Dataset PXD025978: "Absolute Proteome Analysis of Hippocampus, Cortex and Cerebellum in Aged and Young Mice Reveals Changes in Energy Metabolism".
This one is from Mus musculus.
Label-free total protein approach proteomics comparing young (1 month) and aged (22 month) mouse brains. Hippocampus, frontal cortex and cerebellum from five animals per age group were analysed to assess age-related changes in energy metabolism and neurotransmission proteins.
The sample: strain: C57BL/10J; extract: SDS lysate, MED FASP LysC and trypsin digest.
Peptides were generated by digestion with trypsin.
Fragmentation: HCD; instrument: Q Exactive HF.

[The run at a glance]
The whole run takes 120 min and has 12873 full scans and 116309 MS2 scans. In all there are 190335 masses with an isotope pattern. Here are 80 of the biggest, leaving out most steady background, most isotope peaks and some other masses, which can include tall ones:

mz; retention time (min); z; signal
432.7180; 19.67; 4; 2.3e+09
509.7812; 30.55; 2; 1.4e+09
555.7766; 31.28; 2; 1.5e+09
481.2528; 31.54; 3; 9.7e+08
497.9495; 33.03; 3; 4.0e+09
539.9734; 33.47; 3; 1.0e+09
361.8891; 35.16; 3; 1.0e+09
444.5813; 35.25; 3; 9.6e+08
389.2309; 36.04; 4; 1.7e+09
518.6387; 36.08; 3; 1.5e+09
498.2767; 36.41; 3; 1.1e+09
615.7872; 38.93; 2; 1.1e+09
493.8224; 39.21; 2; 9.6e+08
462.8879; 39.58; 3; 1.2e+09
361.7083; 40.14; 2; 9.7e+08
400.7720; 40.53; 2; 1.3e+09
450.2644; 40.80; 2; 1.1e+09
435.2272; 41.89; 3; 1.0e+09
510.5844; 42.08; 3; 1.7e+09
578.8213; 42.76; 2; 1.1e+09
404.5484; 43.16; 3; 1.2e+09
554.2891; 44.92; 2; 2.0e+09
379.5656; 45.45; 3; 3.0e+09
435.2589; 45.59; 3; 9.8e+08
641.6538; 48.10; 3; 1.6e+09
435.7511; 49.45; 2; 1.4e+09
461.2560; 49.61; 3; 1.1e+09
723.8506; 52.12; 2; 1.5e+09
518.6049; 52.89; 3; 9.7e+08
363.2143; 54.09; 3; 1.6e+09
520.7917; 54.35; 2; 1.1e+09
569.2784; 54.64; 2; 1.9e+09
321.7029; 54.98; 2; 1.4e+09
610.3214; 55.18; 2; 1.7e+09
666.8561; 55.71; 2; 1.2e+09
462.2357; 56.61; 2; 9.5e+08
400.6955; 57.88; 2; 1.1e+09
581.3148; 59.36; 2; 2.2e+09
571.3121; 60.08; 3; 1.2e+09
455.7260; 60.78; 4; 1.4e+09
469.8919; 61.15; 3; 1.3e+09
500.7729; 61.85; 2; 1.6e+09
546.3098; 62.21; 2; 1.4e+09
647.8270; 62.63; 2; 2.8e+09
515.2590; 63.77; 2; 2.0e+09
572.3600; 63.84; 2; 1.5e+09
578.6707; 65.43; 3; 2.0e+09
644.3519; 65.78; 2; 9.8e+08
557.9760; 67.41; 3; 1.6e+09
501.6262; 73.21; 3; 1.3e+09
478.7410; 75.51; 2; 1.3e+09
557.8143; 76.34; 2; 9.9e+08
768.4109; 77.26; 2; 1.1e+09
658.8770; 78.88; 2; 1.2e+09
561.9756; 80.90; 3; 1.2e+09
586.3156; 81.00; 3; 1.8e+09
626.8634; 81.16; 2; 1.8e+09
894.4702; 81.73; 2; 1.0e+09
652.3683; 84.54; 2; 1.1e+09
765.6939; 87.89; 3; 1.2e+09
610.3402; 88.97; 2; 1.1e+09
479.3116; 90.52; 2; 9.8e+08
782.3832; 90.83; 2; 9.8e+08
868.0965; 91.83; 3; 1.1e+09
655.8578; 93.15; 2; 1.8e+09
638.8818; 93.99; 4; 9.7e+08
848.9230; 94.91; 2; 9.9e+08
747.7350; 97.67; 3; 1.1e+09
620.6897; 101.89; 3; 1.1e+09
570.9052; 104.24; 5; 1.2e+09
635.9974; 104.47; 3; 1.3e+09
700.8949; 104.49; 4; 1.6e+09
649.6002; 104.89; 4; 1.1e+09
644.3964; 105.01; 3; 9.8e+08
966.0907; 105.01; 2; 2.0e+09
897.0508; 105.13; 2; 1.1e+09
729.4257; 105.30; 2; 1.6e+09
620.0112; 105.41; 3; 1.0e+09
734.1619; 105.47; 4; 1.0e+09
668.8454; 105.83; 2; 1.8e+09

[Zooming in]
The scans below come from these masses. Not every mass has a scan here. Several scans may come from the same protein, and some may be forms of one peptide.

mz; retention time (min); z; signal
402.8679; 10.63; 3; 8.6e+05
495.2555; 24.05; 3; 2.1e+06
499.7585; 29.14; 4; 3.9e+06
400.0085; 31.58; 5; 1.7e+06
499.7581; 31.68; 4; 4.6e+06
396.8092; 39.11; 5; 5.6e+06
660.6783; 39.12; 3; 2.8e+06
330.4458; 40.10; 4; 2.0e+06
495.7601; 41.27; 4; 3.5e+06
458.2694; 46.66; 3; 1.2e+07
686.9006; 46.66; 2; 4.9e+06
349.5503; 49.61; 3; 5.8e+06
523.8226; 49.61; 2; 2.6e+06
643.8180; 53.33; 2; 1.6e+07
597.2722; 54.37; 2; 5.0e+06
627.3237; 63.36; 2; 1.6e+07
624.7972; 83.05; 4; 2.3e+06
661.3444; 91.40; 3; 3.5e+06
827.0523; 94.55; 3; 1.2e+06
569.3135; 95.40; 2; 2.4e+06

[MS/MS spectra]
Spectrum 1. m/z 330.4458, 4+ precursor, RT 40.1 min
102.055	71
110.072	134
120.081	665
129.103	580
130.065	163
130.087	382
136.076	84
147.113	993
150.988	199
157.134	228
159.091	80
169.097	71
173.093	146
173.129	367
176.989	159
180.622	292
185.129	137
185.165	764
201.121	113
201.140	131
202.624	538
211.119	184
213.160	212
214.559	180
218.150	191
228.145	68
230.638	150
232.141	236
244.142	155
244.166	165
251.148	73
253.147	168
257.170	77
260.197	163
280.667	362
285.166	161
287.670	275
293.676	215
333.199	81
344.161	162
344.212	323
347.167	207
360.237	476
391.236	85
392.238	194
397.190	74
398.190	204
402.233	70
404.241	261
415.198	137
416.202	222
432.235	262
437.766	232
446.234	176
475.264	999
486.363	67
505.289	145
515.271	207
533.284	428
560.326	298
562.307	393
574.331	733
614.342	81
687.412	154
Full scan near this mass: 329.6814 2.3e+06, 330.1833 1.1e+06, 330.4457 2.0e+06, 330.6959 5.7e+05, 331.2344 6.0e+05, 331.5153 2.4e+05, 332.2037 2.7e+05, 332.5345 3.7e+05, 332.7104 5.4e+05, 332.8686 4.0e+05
Explained peaks:
y1 +K: 147.11
y3 +GR: 360.24
y3++: 180.62
y4 +D: 475.26
y4+++: 159.09
y5 +V: 574.33
y5++: 287.67
y6 +I: 687.41
y6++: 344.21
b2 +AR: 228.15
b3 +G: 285.17
b4 +F: 432.24
b5 +T: 533.28
y1-H2O: 129.10
y1-NH3: 130.09
b2-NH3: 211.12
b5-H2O: 515.27
b6-H2O: 614.34
a3: 257.17
a4: 404.24
a5: 505.29
internal TV-CO: 173.13
internal VI-CO: 185.17
internal TV: 201.12
internal VI: 213.16
immonium F: 120.08
Best match: ARGFTVIVDGRK, probability 0.99

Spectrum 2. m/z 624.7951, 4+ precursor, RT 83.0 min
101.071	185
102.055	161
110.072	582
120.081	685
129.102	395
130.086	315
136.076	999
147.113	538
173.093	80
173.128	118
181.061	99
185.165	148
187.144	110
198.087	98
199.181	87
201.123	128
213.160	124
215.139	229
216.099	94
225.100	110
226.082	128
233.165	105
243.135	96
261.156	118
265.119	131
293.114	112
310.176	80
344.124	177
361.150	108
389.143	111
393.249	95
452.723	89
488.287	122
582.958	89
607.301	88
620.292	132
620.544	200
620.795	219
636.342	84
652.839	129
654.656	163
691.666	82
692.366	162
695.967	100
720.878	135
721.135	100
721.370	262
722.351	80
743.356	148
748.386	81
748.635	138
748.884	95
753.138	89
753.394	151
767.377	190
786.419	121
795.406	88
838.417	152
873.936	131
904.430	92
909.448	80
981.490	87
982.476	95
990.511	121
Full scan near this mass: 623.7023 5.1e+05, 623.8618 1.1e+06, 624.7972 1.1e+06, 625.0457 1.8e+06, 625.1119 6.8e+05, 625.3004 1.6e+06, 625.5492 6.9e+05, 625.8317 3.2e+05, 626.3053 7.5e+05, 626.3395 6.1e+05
Explained peaks:
y1 +K: 147.11
y3 +FV: 393.25
y5 +QD: 636.34
y6 +M: 767.38
y7 +H: 904.43
y7++: 452.72
y11++: 652.84
y12++ +H: 721.37
y14++ +SF: 838.42
y15++ +A: 873.94
y15+++: 582.96
y16++ +A: 909.45
y18++ +SG: 981.49
y18+++: 654.66
y1-H2O: 129.10
y1-NH3: 130.09
b2-H2O: 225.10
b2-NH3: 226.08
b3-NH3: 389.14
a1: 101.07
p-H2O++++: 620.29
p-NH3++++: 620.54
internal SL-CO: 173.13
internal SGA-H2O: 198.09
internal SL: 201.12
internal SGA: 216.10
internal YE-CO: 265.12
internal YE: 293.11
immonium E: 102.06
immonium H: 110.07
immonium F: 120.08
immonium Y: 136.08
p-NH3++++ M+1: 620.80
Best match: QNYESGAASFHSLSLHMQDFVK, probability 0.99

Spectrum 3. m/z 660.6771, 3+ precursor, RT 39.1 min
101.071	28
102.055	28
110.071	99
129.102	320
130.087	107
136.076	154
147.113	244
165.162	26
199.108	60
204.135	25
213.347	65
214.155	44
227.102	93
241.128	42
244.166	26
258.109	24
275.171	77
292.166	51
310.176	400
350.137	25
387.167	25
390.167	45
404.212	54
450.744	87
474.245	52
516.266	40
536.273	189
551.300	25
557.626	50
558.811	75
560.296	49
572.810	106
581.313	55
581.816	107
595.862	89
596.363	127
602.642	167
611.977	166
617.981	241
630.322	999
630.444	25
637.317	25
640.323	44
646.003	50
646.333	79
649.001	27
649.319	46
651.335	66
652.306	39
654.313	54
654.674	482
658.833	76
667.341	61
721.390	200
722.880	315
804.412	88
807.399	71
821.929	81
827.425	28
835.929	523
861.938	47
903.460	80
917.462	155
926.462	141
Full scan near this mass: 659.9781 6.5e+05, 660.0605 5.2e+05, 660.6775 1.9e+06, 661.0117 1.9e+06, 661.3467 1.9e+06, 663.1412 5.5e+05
Explained peaks:
y1 +K: 147.11
y2 +Y: 310.18
y4 +PE: 536.27
y6 +GK: 721.39
y14++: 861.94
b7++: 450.74
b8++ +M: 516.27
b9++ +I: 572.81
b10++ +D: 630.32
b11++ +G: 658.83
b12++ +K: 722.88
b14++ +PE: 835.93
b15++ +Y: 917.46
y1-H2O: 129.10
y1-NH3: 130.09
y2-H2O: 292.17
b2-NH3: 241.13
p-H2O+++: 654.67
internal PE-CO: 199.11
internal PE: 227.10
internal PEY: 390.17
immonium Q: 101.07
immonium E: 102.06
immonium Y: 136.08
Best match: TRIQNMRMIDGKPEYK, probability 0.99

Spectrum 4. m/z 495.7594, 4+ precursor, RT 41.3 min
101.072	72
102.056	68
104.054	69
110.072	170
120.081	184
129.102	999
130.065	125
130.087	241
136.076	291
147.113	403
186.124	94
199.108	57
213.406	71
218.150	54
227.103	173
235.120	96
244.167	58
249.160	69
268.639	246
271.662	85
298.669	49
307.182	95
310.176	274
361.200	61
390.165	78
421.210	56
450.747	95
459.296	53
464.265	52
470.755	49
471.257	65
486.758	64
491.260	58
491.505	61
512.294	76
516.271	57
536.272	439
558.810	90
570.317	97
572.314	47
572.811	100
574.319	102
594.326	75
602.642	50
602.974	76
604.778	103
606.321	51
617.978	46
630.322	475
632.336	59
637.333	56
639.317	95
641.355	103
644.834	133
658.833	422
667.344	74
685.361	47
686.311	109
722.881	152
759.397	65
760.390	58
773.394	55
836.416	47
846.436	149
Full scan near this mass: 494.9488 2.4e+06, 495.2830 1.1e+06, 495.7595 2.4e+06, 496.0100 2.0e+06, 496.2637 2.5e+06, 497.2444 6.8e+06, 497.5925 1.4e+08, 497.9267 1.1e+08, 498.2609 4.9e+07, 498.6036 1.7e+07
Same neutral mass as scan 3, in a different charge state, but 2 min later. Recurring here: scan 3's b8++, b9++, b10++, b11++, b12++, y1, y2 and y4.
Explained peaks:
y1 +K: 147.11
y2 +Y: 310.18
y4 +PE: 536.27
y4++: 268.64
y6++ +GK: 361.20
y7 +D: 836.42
b3++ +TRI: 186.12
b7++: 450.75
b8++ +M: 516.27
b9++ +I: 572.81
b10++ +D: 630.32
b11++ +G: 658.83
b12++ +K: 722.88
y1-H2O: 129.10
y1-NH3: 130.09
y3-H2O: 421.21
p-H2O++++: 491.26
p-NH3++++: 491.51
internal PE-CO: 199.11
internal PE: 227.10
internal PEY: 390.17
internal RIQN: 512.29
immonium Q: 101.07
immonium E: 102.06
immonium M: 104.05
immonium Y: 136.08
Best match: TRIQNMRMIDGKPEYK, probability 0.99
Another precursor seems to contribute: LRNWASGQDLQAK/3 at m/z 496.26, with y2 218.15, y4 459.30, b4 570.32, y5 574.32, b5 641.36, y7 759.40, y8 846.44

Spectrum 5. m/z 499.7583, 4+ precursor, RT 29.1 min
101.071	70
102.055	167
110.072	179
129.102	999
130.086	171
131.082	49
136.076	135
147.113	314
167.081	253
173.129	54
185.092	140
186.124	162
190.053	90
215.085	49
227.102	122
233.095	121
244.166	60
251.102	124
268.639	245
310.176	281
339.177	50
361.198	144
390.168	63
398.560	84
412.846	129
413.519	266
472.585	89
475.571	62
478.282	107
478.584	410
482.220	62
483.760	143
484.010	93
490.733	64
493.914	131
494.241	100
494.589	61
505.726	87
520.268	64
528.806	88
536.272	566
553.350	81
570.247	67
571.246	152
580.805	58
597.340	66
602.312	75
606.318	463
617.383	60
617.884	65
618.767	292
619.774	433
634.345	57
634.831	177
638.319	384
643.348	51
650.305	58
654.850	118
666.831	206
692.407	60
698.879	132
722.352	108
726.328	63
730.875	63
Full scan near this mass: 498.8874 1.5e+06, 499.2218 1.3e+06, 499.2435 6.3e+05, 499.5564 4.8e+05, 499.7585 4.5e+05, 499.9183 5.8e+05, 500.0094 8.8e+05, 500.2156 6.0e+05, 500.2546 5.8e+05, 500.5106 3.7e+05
Explained peaks:
y1 +K: 147.11
y2 +Y: 310.18
y4 +PE: 536.27
y4++: 268.64
y6++ +GK: 361.20
b3++ +TRI: 186.12
b9++: 580.81
b10++ +D: 638.32
b11++ +G: 666.83
b12++ +K: 730.88
y1-H2O: 129.10
y1-NH3: 130.09
p-CH4SO++++: 483.76
internal PEY: 390.17
immonium Q: 101.07
immonium E: 102.06
immonium Y: 136.08
p-CH4SO++++ M+1: 484.01
Best match: TRIQNMRM(+15.99)IDGKPEYK, probability 0.50; or TRIQNM(+15.99)RMIDGKPEYK, probability 0.40
The doubt is over which residue is modified.

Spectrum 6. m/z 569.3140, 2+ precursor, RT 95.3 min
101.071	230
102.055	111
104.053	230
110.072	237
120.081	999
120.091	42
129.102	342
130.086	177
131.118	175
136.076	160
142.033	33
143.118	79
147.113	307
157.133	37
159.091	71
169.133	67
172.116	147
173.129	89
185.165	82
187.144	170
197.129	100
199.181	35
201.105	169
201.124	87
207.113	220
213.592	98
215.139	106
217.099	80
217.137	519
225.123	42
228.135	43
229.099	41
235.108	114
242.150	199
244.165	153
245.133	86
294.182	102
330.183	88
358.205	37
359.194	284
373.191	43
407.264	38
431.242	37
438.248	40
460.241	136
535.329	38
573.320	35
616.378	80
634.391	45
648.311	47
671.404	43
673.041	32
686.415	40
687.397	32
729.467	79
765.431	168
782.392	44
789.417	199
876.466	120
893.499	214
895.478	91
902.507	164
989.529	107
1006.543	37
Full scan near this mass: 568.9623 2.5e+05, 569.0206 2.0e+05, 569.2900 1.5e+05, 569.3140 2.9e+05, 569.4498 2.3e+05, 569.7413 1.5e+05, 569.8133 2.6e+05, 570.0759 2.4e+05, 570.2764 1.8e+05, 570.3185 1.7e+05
Explained peaks:
y1 +K: 147.11
y2 +F: 294.18
y3 +L: 407.26
y4 +Q: 535.33
y5 +V: 634.39
y6 +M: 765.43
y7 +Q: 893.50
b2 +ML: 245.13
b3 +Q: 373.19
y1-H2O: 129.10
y1-NH3: 130.09
y7-NH3: 876.47
a2: 217.14
immonium Q: 101.07
immonium M: 104.05
immonium F: 120.08
Best match: MLQMVQLFK, probability 0.99

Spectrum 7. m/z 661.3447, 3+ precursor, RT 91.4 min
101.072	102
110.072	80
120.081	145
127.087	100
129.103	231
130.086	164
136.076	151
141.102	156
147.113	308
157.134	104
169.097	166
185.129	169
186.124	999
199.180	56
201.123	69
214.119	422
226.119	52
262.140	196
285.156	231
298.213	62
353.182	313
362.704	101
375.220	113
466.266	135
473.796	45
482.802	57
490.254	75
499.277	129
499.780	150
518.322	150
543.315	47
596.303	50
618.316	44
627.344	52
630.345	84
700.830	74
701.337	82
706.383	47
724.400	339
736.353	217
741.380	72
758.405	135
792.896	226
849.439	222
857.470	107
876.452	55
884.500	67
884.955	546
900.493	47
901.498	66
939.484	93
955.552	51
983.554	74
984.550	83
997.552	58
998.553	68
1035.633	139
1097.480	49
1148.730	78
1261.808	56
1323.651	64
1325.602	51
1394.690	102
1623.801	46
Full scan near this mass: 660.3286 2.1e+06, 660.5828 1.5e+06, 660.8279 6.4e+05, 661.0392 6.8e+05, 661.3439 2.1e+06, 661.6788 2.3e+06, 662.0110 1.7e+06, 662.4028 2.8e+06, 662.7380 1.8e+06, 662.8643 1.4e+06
Explained peaks:
y1 +K: 147.11
y2 +D: 262.14
y3 +L: 375.22
y4 +D: 490.25
y5 +Q: 618.32
y10++: 700.83
y11++ +A: 736.35
y12++ +L: 792.90
y13++ +L: 849.44
y14++ +A: 884.96
b2 +NV: 214.12
b3 +A: 285.16
y1-H2O: 129.10
y1-NH3: 130.09
b9-H2O: 997.55
b9-NH3++: 499.78
a2: 186.12
internal AL-CO: 157.13
internal AL: 185.13
internal ALL: 298.21
immonium Q: 101.07
immonium Y: 136.08
y10++ M+1: 701.34
b9-H2O M+1: 998.55
Best match: NVALLAYNRWYQDLDK, probability 0.99

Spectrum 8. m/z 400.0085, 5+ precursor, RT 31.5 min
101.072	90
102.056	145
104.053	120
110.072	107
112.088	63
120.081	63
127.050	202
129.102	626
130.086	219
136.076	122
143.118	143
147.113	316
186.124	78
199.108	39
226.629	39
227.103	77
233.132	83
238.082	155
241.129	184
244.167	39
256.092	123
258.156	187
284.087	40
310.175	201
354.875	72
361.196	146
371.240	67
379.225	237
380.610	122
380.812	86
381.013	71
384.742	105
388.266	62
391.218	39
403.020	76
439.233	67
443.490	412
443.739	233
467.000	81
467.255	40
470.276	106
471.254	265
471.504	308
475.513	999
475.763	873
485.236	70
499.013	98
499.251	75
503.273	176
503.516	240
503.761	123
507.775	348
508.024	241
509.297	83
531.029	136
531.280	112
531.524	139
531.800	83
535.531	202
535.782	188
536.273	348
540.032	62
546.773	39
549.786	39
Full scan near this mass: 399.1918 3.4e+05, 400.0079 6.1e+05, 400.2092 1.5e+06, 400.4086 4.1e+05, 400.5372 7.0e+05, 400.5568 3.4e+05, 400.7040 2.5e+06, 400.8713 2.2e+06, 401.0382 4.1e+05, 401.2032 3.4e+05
Compared with scan 3, this peptide measures about 16.00 Da heavier. The peaks in common include that scan's y1, y2 and y4.
Explained peaks:
y1 +K: 147.11
y2 +Y: 310.18
y4 +PE: 536.27
y6++ +GK: 361.20
b2 +TR: 258.16
b3 +I: 371.24
b3++: 186.12
y1-H2O: 129.10
y1-NH3: 130.09
b2-NH3: 241.13
immonium Q: 101.07
immonium E: 102.06
immonium M: 104.05
immonium R-NH3: 112.09
immonium Y: 136.08
Best match: TRIQNMRM(+15.99)IDGKPEYK, probability 0.55; or TRIQNM(+15.99)RMIDGKPEYK, probability 0.35
The doubt is over which residue is modified.

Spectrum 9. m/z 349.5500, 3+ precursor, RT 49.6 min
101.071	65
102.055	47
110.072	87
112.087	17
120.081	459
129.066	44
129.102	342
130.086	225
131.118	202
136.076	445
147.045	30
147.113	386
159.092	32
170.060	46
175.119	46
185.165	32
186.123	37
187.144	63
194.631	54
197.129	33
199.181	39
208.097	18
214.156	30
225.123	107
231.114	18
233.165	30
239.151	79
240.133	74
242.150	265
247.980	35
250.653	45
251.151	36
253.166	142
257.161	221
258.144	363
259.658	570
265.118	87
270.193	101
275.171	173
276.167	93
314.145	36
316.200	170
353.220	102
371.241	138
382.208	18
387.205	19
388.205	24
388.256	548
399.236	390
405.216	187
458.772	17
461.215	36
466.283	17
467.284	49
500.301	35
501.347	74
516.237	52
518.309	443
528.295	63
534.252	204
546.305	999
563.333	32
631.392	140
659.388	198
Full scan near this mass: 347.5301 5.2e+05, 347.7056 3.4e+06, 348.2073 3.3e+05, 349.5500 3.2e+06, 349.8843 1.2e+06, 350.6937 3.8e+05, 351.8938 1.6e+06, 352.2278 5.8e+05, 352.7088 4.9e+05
Explained peaks:
y1 +K: 147.11
y2 +Q: 275.17
y3 +L: 388.26
y3++: 194.63
y7++: 467.28
b2 +IR: 270.19
b3 +E: 399.24
b4 +F: 546.31
b5 +I: 659.39
y1-H2O: 129.10
y1-NH3: 130.09
y2-H2O: 257.16
y2-NH3: 258.14
b2-NH3: 253.17
b3-NH3: 382.21
b4-H2O: 528.30
a3: 371.24
a4: 518.31
a5: 631.39
internal LQ-CO: 214.16
internal LQ: 242.15
immonium Q: 101.07
immonium E: 102.06
immonium R-NH3: 112.09
immonium F: 120.08
Best match: IREFILQK, probability 0.99

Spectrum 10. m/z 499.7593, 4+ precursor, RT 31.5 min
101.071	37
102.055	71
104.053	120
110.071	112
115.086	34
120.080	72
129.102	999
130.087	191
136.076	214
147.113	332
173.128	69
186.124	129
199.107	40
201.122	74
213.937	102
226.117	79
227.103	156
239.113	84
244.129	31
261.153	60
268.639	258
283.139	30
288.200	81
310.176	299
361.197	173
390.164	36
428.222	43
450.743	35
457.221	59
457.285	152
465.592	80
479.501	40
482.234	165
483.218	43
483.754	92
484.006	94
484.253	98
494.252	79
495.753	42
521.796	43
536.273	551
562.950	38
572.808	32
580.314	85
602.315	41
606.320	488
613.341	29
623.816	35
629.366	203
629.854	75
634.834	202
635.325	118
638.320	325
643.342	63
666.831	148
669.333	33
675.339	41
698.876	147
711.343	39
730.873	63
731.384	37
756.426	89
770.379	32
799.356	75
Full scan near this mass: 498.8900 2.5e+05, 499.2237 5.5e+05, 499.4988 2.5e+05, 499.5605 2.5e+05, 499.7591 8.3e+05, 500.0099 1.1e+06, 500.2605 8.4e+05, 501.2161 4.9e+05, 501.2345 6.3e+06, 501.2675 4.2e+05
Relative to scan 3, the neutral mass is about 16.00 Da heavier. The peaks in common include scan 3's b7++, y1, y2 and y4. Shifted by that mass, divided by the ion's charge: that scan's b10++ to 638.32, b11++ to 666.83, b12++ to 730.87.
Explained peaks:
y1 +K: 147.11
y2 +Y: 310.18
y4 +PE: 536.27
y4++: 268.64
y6++ +GK: 361.20
b3++ +TRI: 186.12
b5 +QN: 613.34
b7++ +MR: 450.74
b10++ +M(+15.99)ID: 638.32
b11++ +G: 666.83
b12++ +K: 730.87
b14+++ +PE: 562.95
y1-H2O: 129.10
y1-NH3: 130.09
internal PEY: 390.16
immonium Q: 101.07
immonium E: 102.06
immonium M: 104.05
immonium Y: 136.08
Best match: TRIQNMRM(+15.99)IDGKPEYK, probability 0.85; or TRIQNM(+15.99)RMIDGKPEYK, probability 0.10
The doubt is over which residue is modified.

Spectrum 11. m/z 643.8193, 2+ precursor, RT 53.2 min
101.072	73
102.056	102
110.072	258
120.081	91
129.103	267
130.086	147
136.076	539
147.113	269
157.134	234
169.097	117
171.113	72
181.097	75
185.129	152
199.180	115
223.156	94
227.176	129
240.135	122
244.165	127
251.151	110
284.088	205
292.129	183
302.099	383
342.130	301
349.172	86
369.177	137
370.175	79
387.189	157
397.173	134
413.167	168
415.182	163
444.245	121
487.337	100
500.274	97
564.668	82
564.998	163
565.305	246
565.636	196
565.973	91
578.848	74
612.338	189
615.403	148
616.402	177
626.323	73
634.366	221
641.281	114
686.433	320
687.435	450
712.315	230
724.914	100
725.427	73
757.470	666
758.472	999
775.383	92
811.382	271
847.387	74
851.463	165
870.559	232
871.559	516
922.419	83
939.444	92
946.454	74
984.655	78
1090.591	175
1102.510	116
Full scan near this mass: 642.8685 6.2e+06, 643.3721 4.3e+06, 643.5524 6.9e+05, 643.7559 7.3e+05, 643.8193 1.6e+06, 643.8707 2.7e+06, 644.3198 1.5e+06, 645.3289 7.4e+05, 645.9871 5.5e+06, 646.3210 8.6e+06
Explained peaks:
y1 +K: 147.11
y3 +SD: 349.17
y5 +YE: 641.28
y6 +A: 712.32
y7 +V: 811.38
y8 +Q: 939.44
y9 +Y: 1102.51
b2 +AL: 185.13
y1-H2O: 129.10
y1-NH3: 130.09
y8-NH3: 922.42
a2: 157.13
immonium Q: 101.07
immonium E: 102.06
immonium Y: 136.08
Best match: ALYQVAYESDK, probability 0.99
Another precursor seems to contribute: EGDLLAAQARLK/2 at m/z 642.87, with b3 302.10, b4 415.18, y4 487.34, y6 686.43, y7 757.47, y8 870.56

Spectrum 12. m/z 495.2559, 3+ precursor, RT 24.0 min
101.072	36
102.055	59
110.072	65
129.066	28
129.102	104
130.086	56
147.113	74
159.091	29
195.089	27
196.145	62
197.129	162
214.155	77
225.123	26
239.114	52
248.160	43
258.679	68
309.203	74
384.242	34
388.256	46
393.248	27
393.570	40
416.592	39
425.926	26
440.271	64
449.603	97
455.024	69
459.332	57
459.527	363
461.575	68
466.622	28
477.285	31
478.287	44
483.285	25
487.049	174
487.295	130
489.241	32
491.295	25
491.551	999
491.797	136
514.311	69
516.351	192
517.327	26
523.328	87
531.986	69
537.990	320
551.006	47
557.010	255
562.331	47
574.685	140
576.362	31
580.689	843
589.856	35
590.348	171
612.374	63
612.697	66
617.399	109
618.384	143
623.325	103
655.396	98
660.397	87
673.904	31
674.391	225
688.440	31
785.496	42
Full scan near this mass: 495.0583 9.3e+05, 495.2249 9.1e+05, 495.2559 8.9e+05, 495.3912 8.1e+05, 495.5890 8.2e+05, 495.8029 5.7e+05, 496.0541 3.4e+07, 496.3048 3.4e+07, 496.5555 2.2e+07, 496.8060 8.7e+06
Explained peaks:
y1 +K: 147.11
y2 +T: 248.16
y11++: 623.33
y12+++ +H: 461.58
b2 +TH: 239.11
y1-H2O: 129.10
y1-NH3: 130.09
b6-H2O: 660.40
immonium Q: 101.07
immonium E: 102.06
immonium H: 110.07
Best match: THIRLGDDAQETK, probability 0.90

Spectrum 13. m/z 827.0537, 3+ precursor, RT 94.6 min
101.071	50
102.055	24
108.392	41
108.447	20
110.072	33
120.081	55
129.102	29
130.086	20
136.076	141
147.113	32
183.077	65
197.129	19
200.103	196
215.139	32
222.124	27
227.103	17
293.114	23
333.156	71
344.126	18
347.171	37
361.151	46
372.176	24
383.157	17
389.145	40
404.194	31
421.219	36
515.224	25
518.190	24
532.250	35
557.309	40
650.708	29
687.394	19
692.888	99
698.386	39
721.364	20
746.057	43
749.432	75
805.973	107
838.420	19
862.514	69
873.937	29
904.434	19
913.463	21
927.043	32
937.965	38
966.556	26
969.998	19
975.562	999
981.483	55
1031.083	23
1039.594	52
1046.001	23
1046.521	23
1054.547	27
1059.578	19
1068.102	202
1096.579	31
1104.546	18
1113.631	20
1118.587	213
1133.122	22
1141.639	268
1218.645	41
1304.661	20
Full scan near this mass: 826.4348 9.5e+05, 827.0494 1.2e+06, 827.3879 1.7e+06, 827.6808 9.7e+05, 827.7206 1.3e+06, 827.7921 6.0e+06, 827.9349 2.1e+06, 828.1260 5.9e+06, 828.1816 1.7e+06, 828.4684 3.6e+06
Against scan 2, this peptide measures about 17.01 Da lighter. Shared peaks include that scan's y1, y7, y12++, y14++, y15++ and y18++.
Explained peaks:
y1 +K: 147.11
y3++ +FV: 197.13
y7: 904.43
y9 +SL: 1104.55
y11 +SL: 1304.66
y12++ +H: 721.36
y14++ +SF: 838.42
y15++ +A: 873.94
y17++ +GA: 937.97
y18++ +S: 981.48
y19++ +E: 1046.00
b3 +(-17.03)-QNY: 389.15
b4 +E: 518.19
y1-H2O: 129.10
y1-NH3: 130.09
a3: 361.15
immonium Q: 101.07
immonium E: 102.06
immonium H: 110.07
immonium F: 120.08
immonium Y: 136.08
Best match: (-17.03)-QNYESGAASFHSLSLHMQDFVK, probability 0.99

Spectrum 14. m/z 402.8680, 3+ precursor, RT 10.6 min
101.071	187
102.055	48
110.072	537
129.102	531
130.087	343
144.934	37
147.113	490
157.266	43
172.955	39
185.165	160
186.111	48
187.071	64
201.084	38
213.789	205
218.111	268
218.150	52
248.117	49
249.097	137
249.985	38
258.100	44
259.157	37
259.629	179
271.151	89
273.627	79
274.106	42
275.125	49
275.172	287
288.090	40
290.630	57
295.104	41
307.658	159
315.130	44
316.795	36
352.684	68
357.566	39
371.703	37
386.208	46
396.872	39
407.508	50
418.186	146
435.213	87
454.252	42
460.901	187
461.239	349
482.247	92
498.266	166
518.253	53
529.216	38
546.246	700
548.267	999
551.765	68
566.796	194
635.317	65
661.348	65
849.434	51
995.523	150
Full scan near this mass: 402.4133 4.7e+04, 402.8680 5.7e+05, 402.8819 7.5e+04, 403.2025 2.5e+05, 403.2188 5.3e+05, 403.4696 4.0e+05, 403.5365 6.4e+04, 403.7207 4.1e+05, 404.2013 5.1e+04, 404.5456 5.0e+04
Explained peaks:
y1 +K: 147.11
y2 +A: 218.15
y3 +G: 275.17
y5 +GE: 461.24
y6 +S: 548.27
y7 +L: 661.35
b2 +NR: 271.15
b3 +M(+15.99): 418.19
b4 +Q: 546.25
b4++: 273.63
y1-H2O: 129.10
y1-NH3: 130.09
y4-H2O: 386.21
b3-NH3++: 201.08
b4-CH4SO: 482.25
b4-NH3: 529.22
a4: 518.25
internal GE: 187.07
internal GEGA: 315.13
immonium Q: 101.07
immonium E: 102.06
Best match: NRM(+15.99)QLSGEGAK, probability 0.99

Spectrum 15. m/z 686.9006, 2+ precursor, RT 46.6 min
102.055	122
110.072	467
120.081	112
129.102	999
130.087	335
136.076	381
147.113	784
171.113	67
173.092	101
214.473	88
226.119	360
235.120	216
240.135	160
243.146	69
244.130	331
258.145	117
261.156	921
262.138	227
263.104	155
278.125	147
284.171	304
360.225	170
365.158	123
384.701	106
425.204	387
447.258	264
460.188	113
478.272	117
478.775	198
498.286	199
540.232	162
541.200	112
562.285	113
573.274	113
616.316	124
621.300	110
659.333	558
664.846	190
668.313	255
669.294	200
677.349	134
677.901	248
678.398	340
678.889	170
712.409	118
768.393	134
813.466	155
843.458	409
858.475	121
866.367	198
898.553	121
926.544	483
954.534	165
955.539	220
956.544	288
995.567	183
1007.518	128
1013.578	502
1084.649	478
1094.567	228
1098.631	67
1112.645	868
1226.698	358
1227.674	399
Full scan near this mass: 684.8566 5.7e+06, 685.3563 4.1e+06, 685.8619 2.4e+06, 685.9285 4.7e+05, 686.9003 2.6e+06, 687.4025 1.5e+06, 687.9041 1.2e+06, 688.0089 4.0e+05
Explained peaks:
y1 +K: 147.11
y2 +N: 261.16
y3 +V: 360.23
y4 +S: 447.26
b3 +GTV: 258.15
b8: 712.41
b9 +T: 813.47
b10 +I: 926.54
b11 +S: 1013.58
b12 +V: 1112.65
b13 +N: 1226.70
y1-H2O: 129.10
y1-NH3: 130.09
y2-H2O: 243.15
y2-NH3: 244.13
y11-NH3: 1098.63
b3-H2O: 240.14
b11-H2O: 995.57
b11-H2O++: 498.29
a10: 898.55
a12: 1084.65
p-H2O++: 677.90
p-H2O++ M+1: 678.40
Best match: GTVGGRLATISVNK, probability 0.99

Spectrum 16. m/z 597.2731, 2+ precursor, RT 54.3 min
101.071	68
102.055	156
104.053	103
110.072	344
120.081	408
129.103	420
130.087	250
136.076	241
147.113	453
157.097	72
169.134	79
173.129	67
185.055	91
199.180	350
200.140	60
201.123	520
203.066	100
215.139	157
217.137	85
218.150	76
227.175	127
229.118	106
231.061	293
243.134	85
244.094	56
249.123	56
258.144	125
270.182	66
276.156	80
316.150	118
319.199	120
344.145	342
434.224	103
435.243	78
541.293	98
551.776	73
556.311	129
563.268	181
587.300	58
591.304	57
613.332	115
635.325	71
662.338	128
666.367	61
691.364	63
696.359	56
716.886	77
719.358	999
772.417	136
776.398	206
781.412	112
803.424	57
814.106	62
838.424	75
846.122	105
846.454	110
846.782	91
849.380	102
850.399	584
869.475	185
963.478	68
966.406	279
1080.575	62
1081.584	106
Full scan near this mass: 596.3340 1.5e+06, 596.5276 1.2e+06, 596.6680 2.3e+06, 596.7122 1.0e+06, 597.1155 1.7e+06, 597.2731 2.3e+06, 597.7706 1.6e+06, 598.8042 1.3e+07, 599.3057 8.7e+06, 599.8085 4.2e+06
Explained peaks:
y1 +K: 147.11
y2 +A: 218.15
y3 +T: 319.20
y4 +D: 434.22
y5 +E: 563.27
y6 +V: 662.34
y7 +G: 719.36
y8 +M: 850.40
y9 +L: 963.48
b2 +DD: 231.06
b3 +L: 344.15
y1-H2O: 129.10
y1-NH3: 130.09
y2-H2O: 200.14
y2-NH3: 201.12
a2: 203.07
a3: 316.15
internal GV: 157.10
internal DL: 229.12
immonium E: 102.06
immonium M: 104.05
Best match: DDLMGVEDTAK, probability 0.99

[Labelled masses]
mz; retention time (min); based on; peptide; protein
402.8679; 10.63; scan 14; NRM(+15.99)QLSGEGAK; Slc25a11
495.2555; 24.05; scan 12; THIRLGDDAQETK; Sestd1
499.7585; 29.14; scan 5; TRIQNMRM(+15.99)IDGKPEYK (site uncertain); Slc25a11
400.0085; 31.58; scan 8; TRIQNMRM(+15.99)IDGKPEYK (site uncertain); Slc25a11
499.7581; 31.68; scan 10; TRIQNMRM(+15.99)IDGKPEYK (site uncertain); Slc25a11
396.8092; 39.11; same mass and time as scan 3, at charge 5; TRIQNMRMIDGKPEYK; Slc25a11
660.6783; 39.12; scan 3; TRIQNMRMIDGKPEYK; Slc25a11
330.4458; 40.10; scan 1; ARGFTVIVDGRK; Sestd1
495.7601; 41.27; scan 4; TRIQNMRMIDGKPEYK; Slc25a11
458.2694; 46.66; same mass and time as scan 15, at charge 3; GTVGGRLATISVNK; Pcyox1l
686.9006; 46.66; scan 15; GTVGGRLATISVNK; Pcyox1l
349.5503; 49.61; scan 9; IREFILQK; Vps52
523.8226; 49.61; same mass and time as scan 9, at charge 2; IREFILQK; Vps52
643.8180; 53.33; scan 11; ALYQVAYESDK; Pcyox1l
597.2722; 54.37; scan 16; DDLMGVEDTAK; Vps52
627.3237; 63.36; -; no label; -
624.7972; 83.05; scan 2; QNYESGAASFHSLSLHMQDFVK; Pcyox1l
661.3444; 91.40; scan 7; NVALLAYNRWYQDLDK; Pcyox1l
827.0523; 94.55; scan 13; (-17.03)-QNYESGAASFHSLSLHMQDFVK; Pcyox1l
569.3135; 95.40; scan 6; MLQMVQLFK; Sestd1

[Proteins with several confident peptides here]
- Scans 1, 6 and 12: 3 peptides of SEC14 domain and spectrin repeat-containing protein 1 (Sestd1, Q80UK0). These scans cover residues 60-71, 493-501 and 523-535 of its 696 residues.
- Scans 2, 7, 11, 13 and 15: 4 peptides of Prenylcysteine oxidase 1-like (Pcyox1l, Q8C7K6). These scans cover residues 61-96, 278-288 and 466-481 of its 495 residues.
- Scans 3, 4, 5, 8, 10 and 14: 2 peptides of Mitochondrial 2-oxoglutarate/malate carrier protein (Slc25a11, Q9CR62). These scans cover residues 47-57 and 245-260 of its 314 residues.
- Scans 9 and 16: 2 peptides of Vacuolar protein sorting-associated protein 52 homolog (Vps52, Q8C754). These scans cover residues 238-245 and 319-329 of its 723 residues.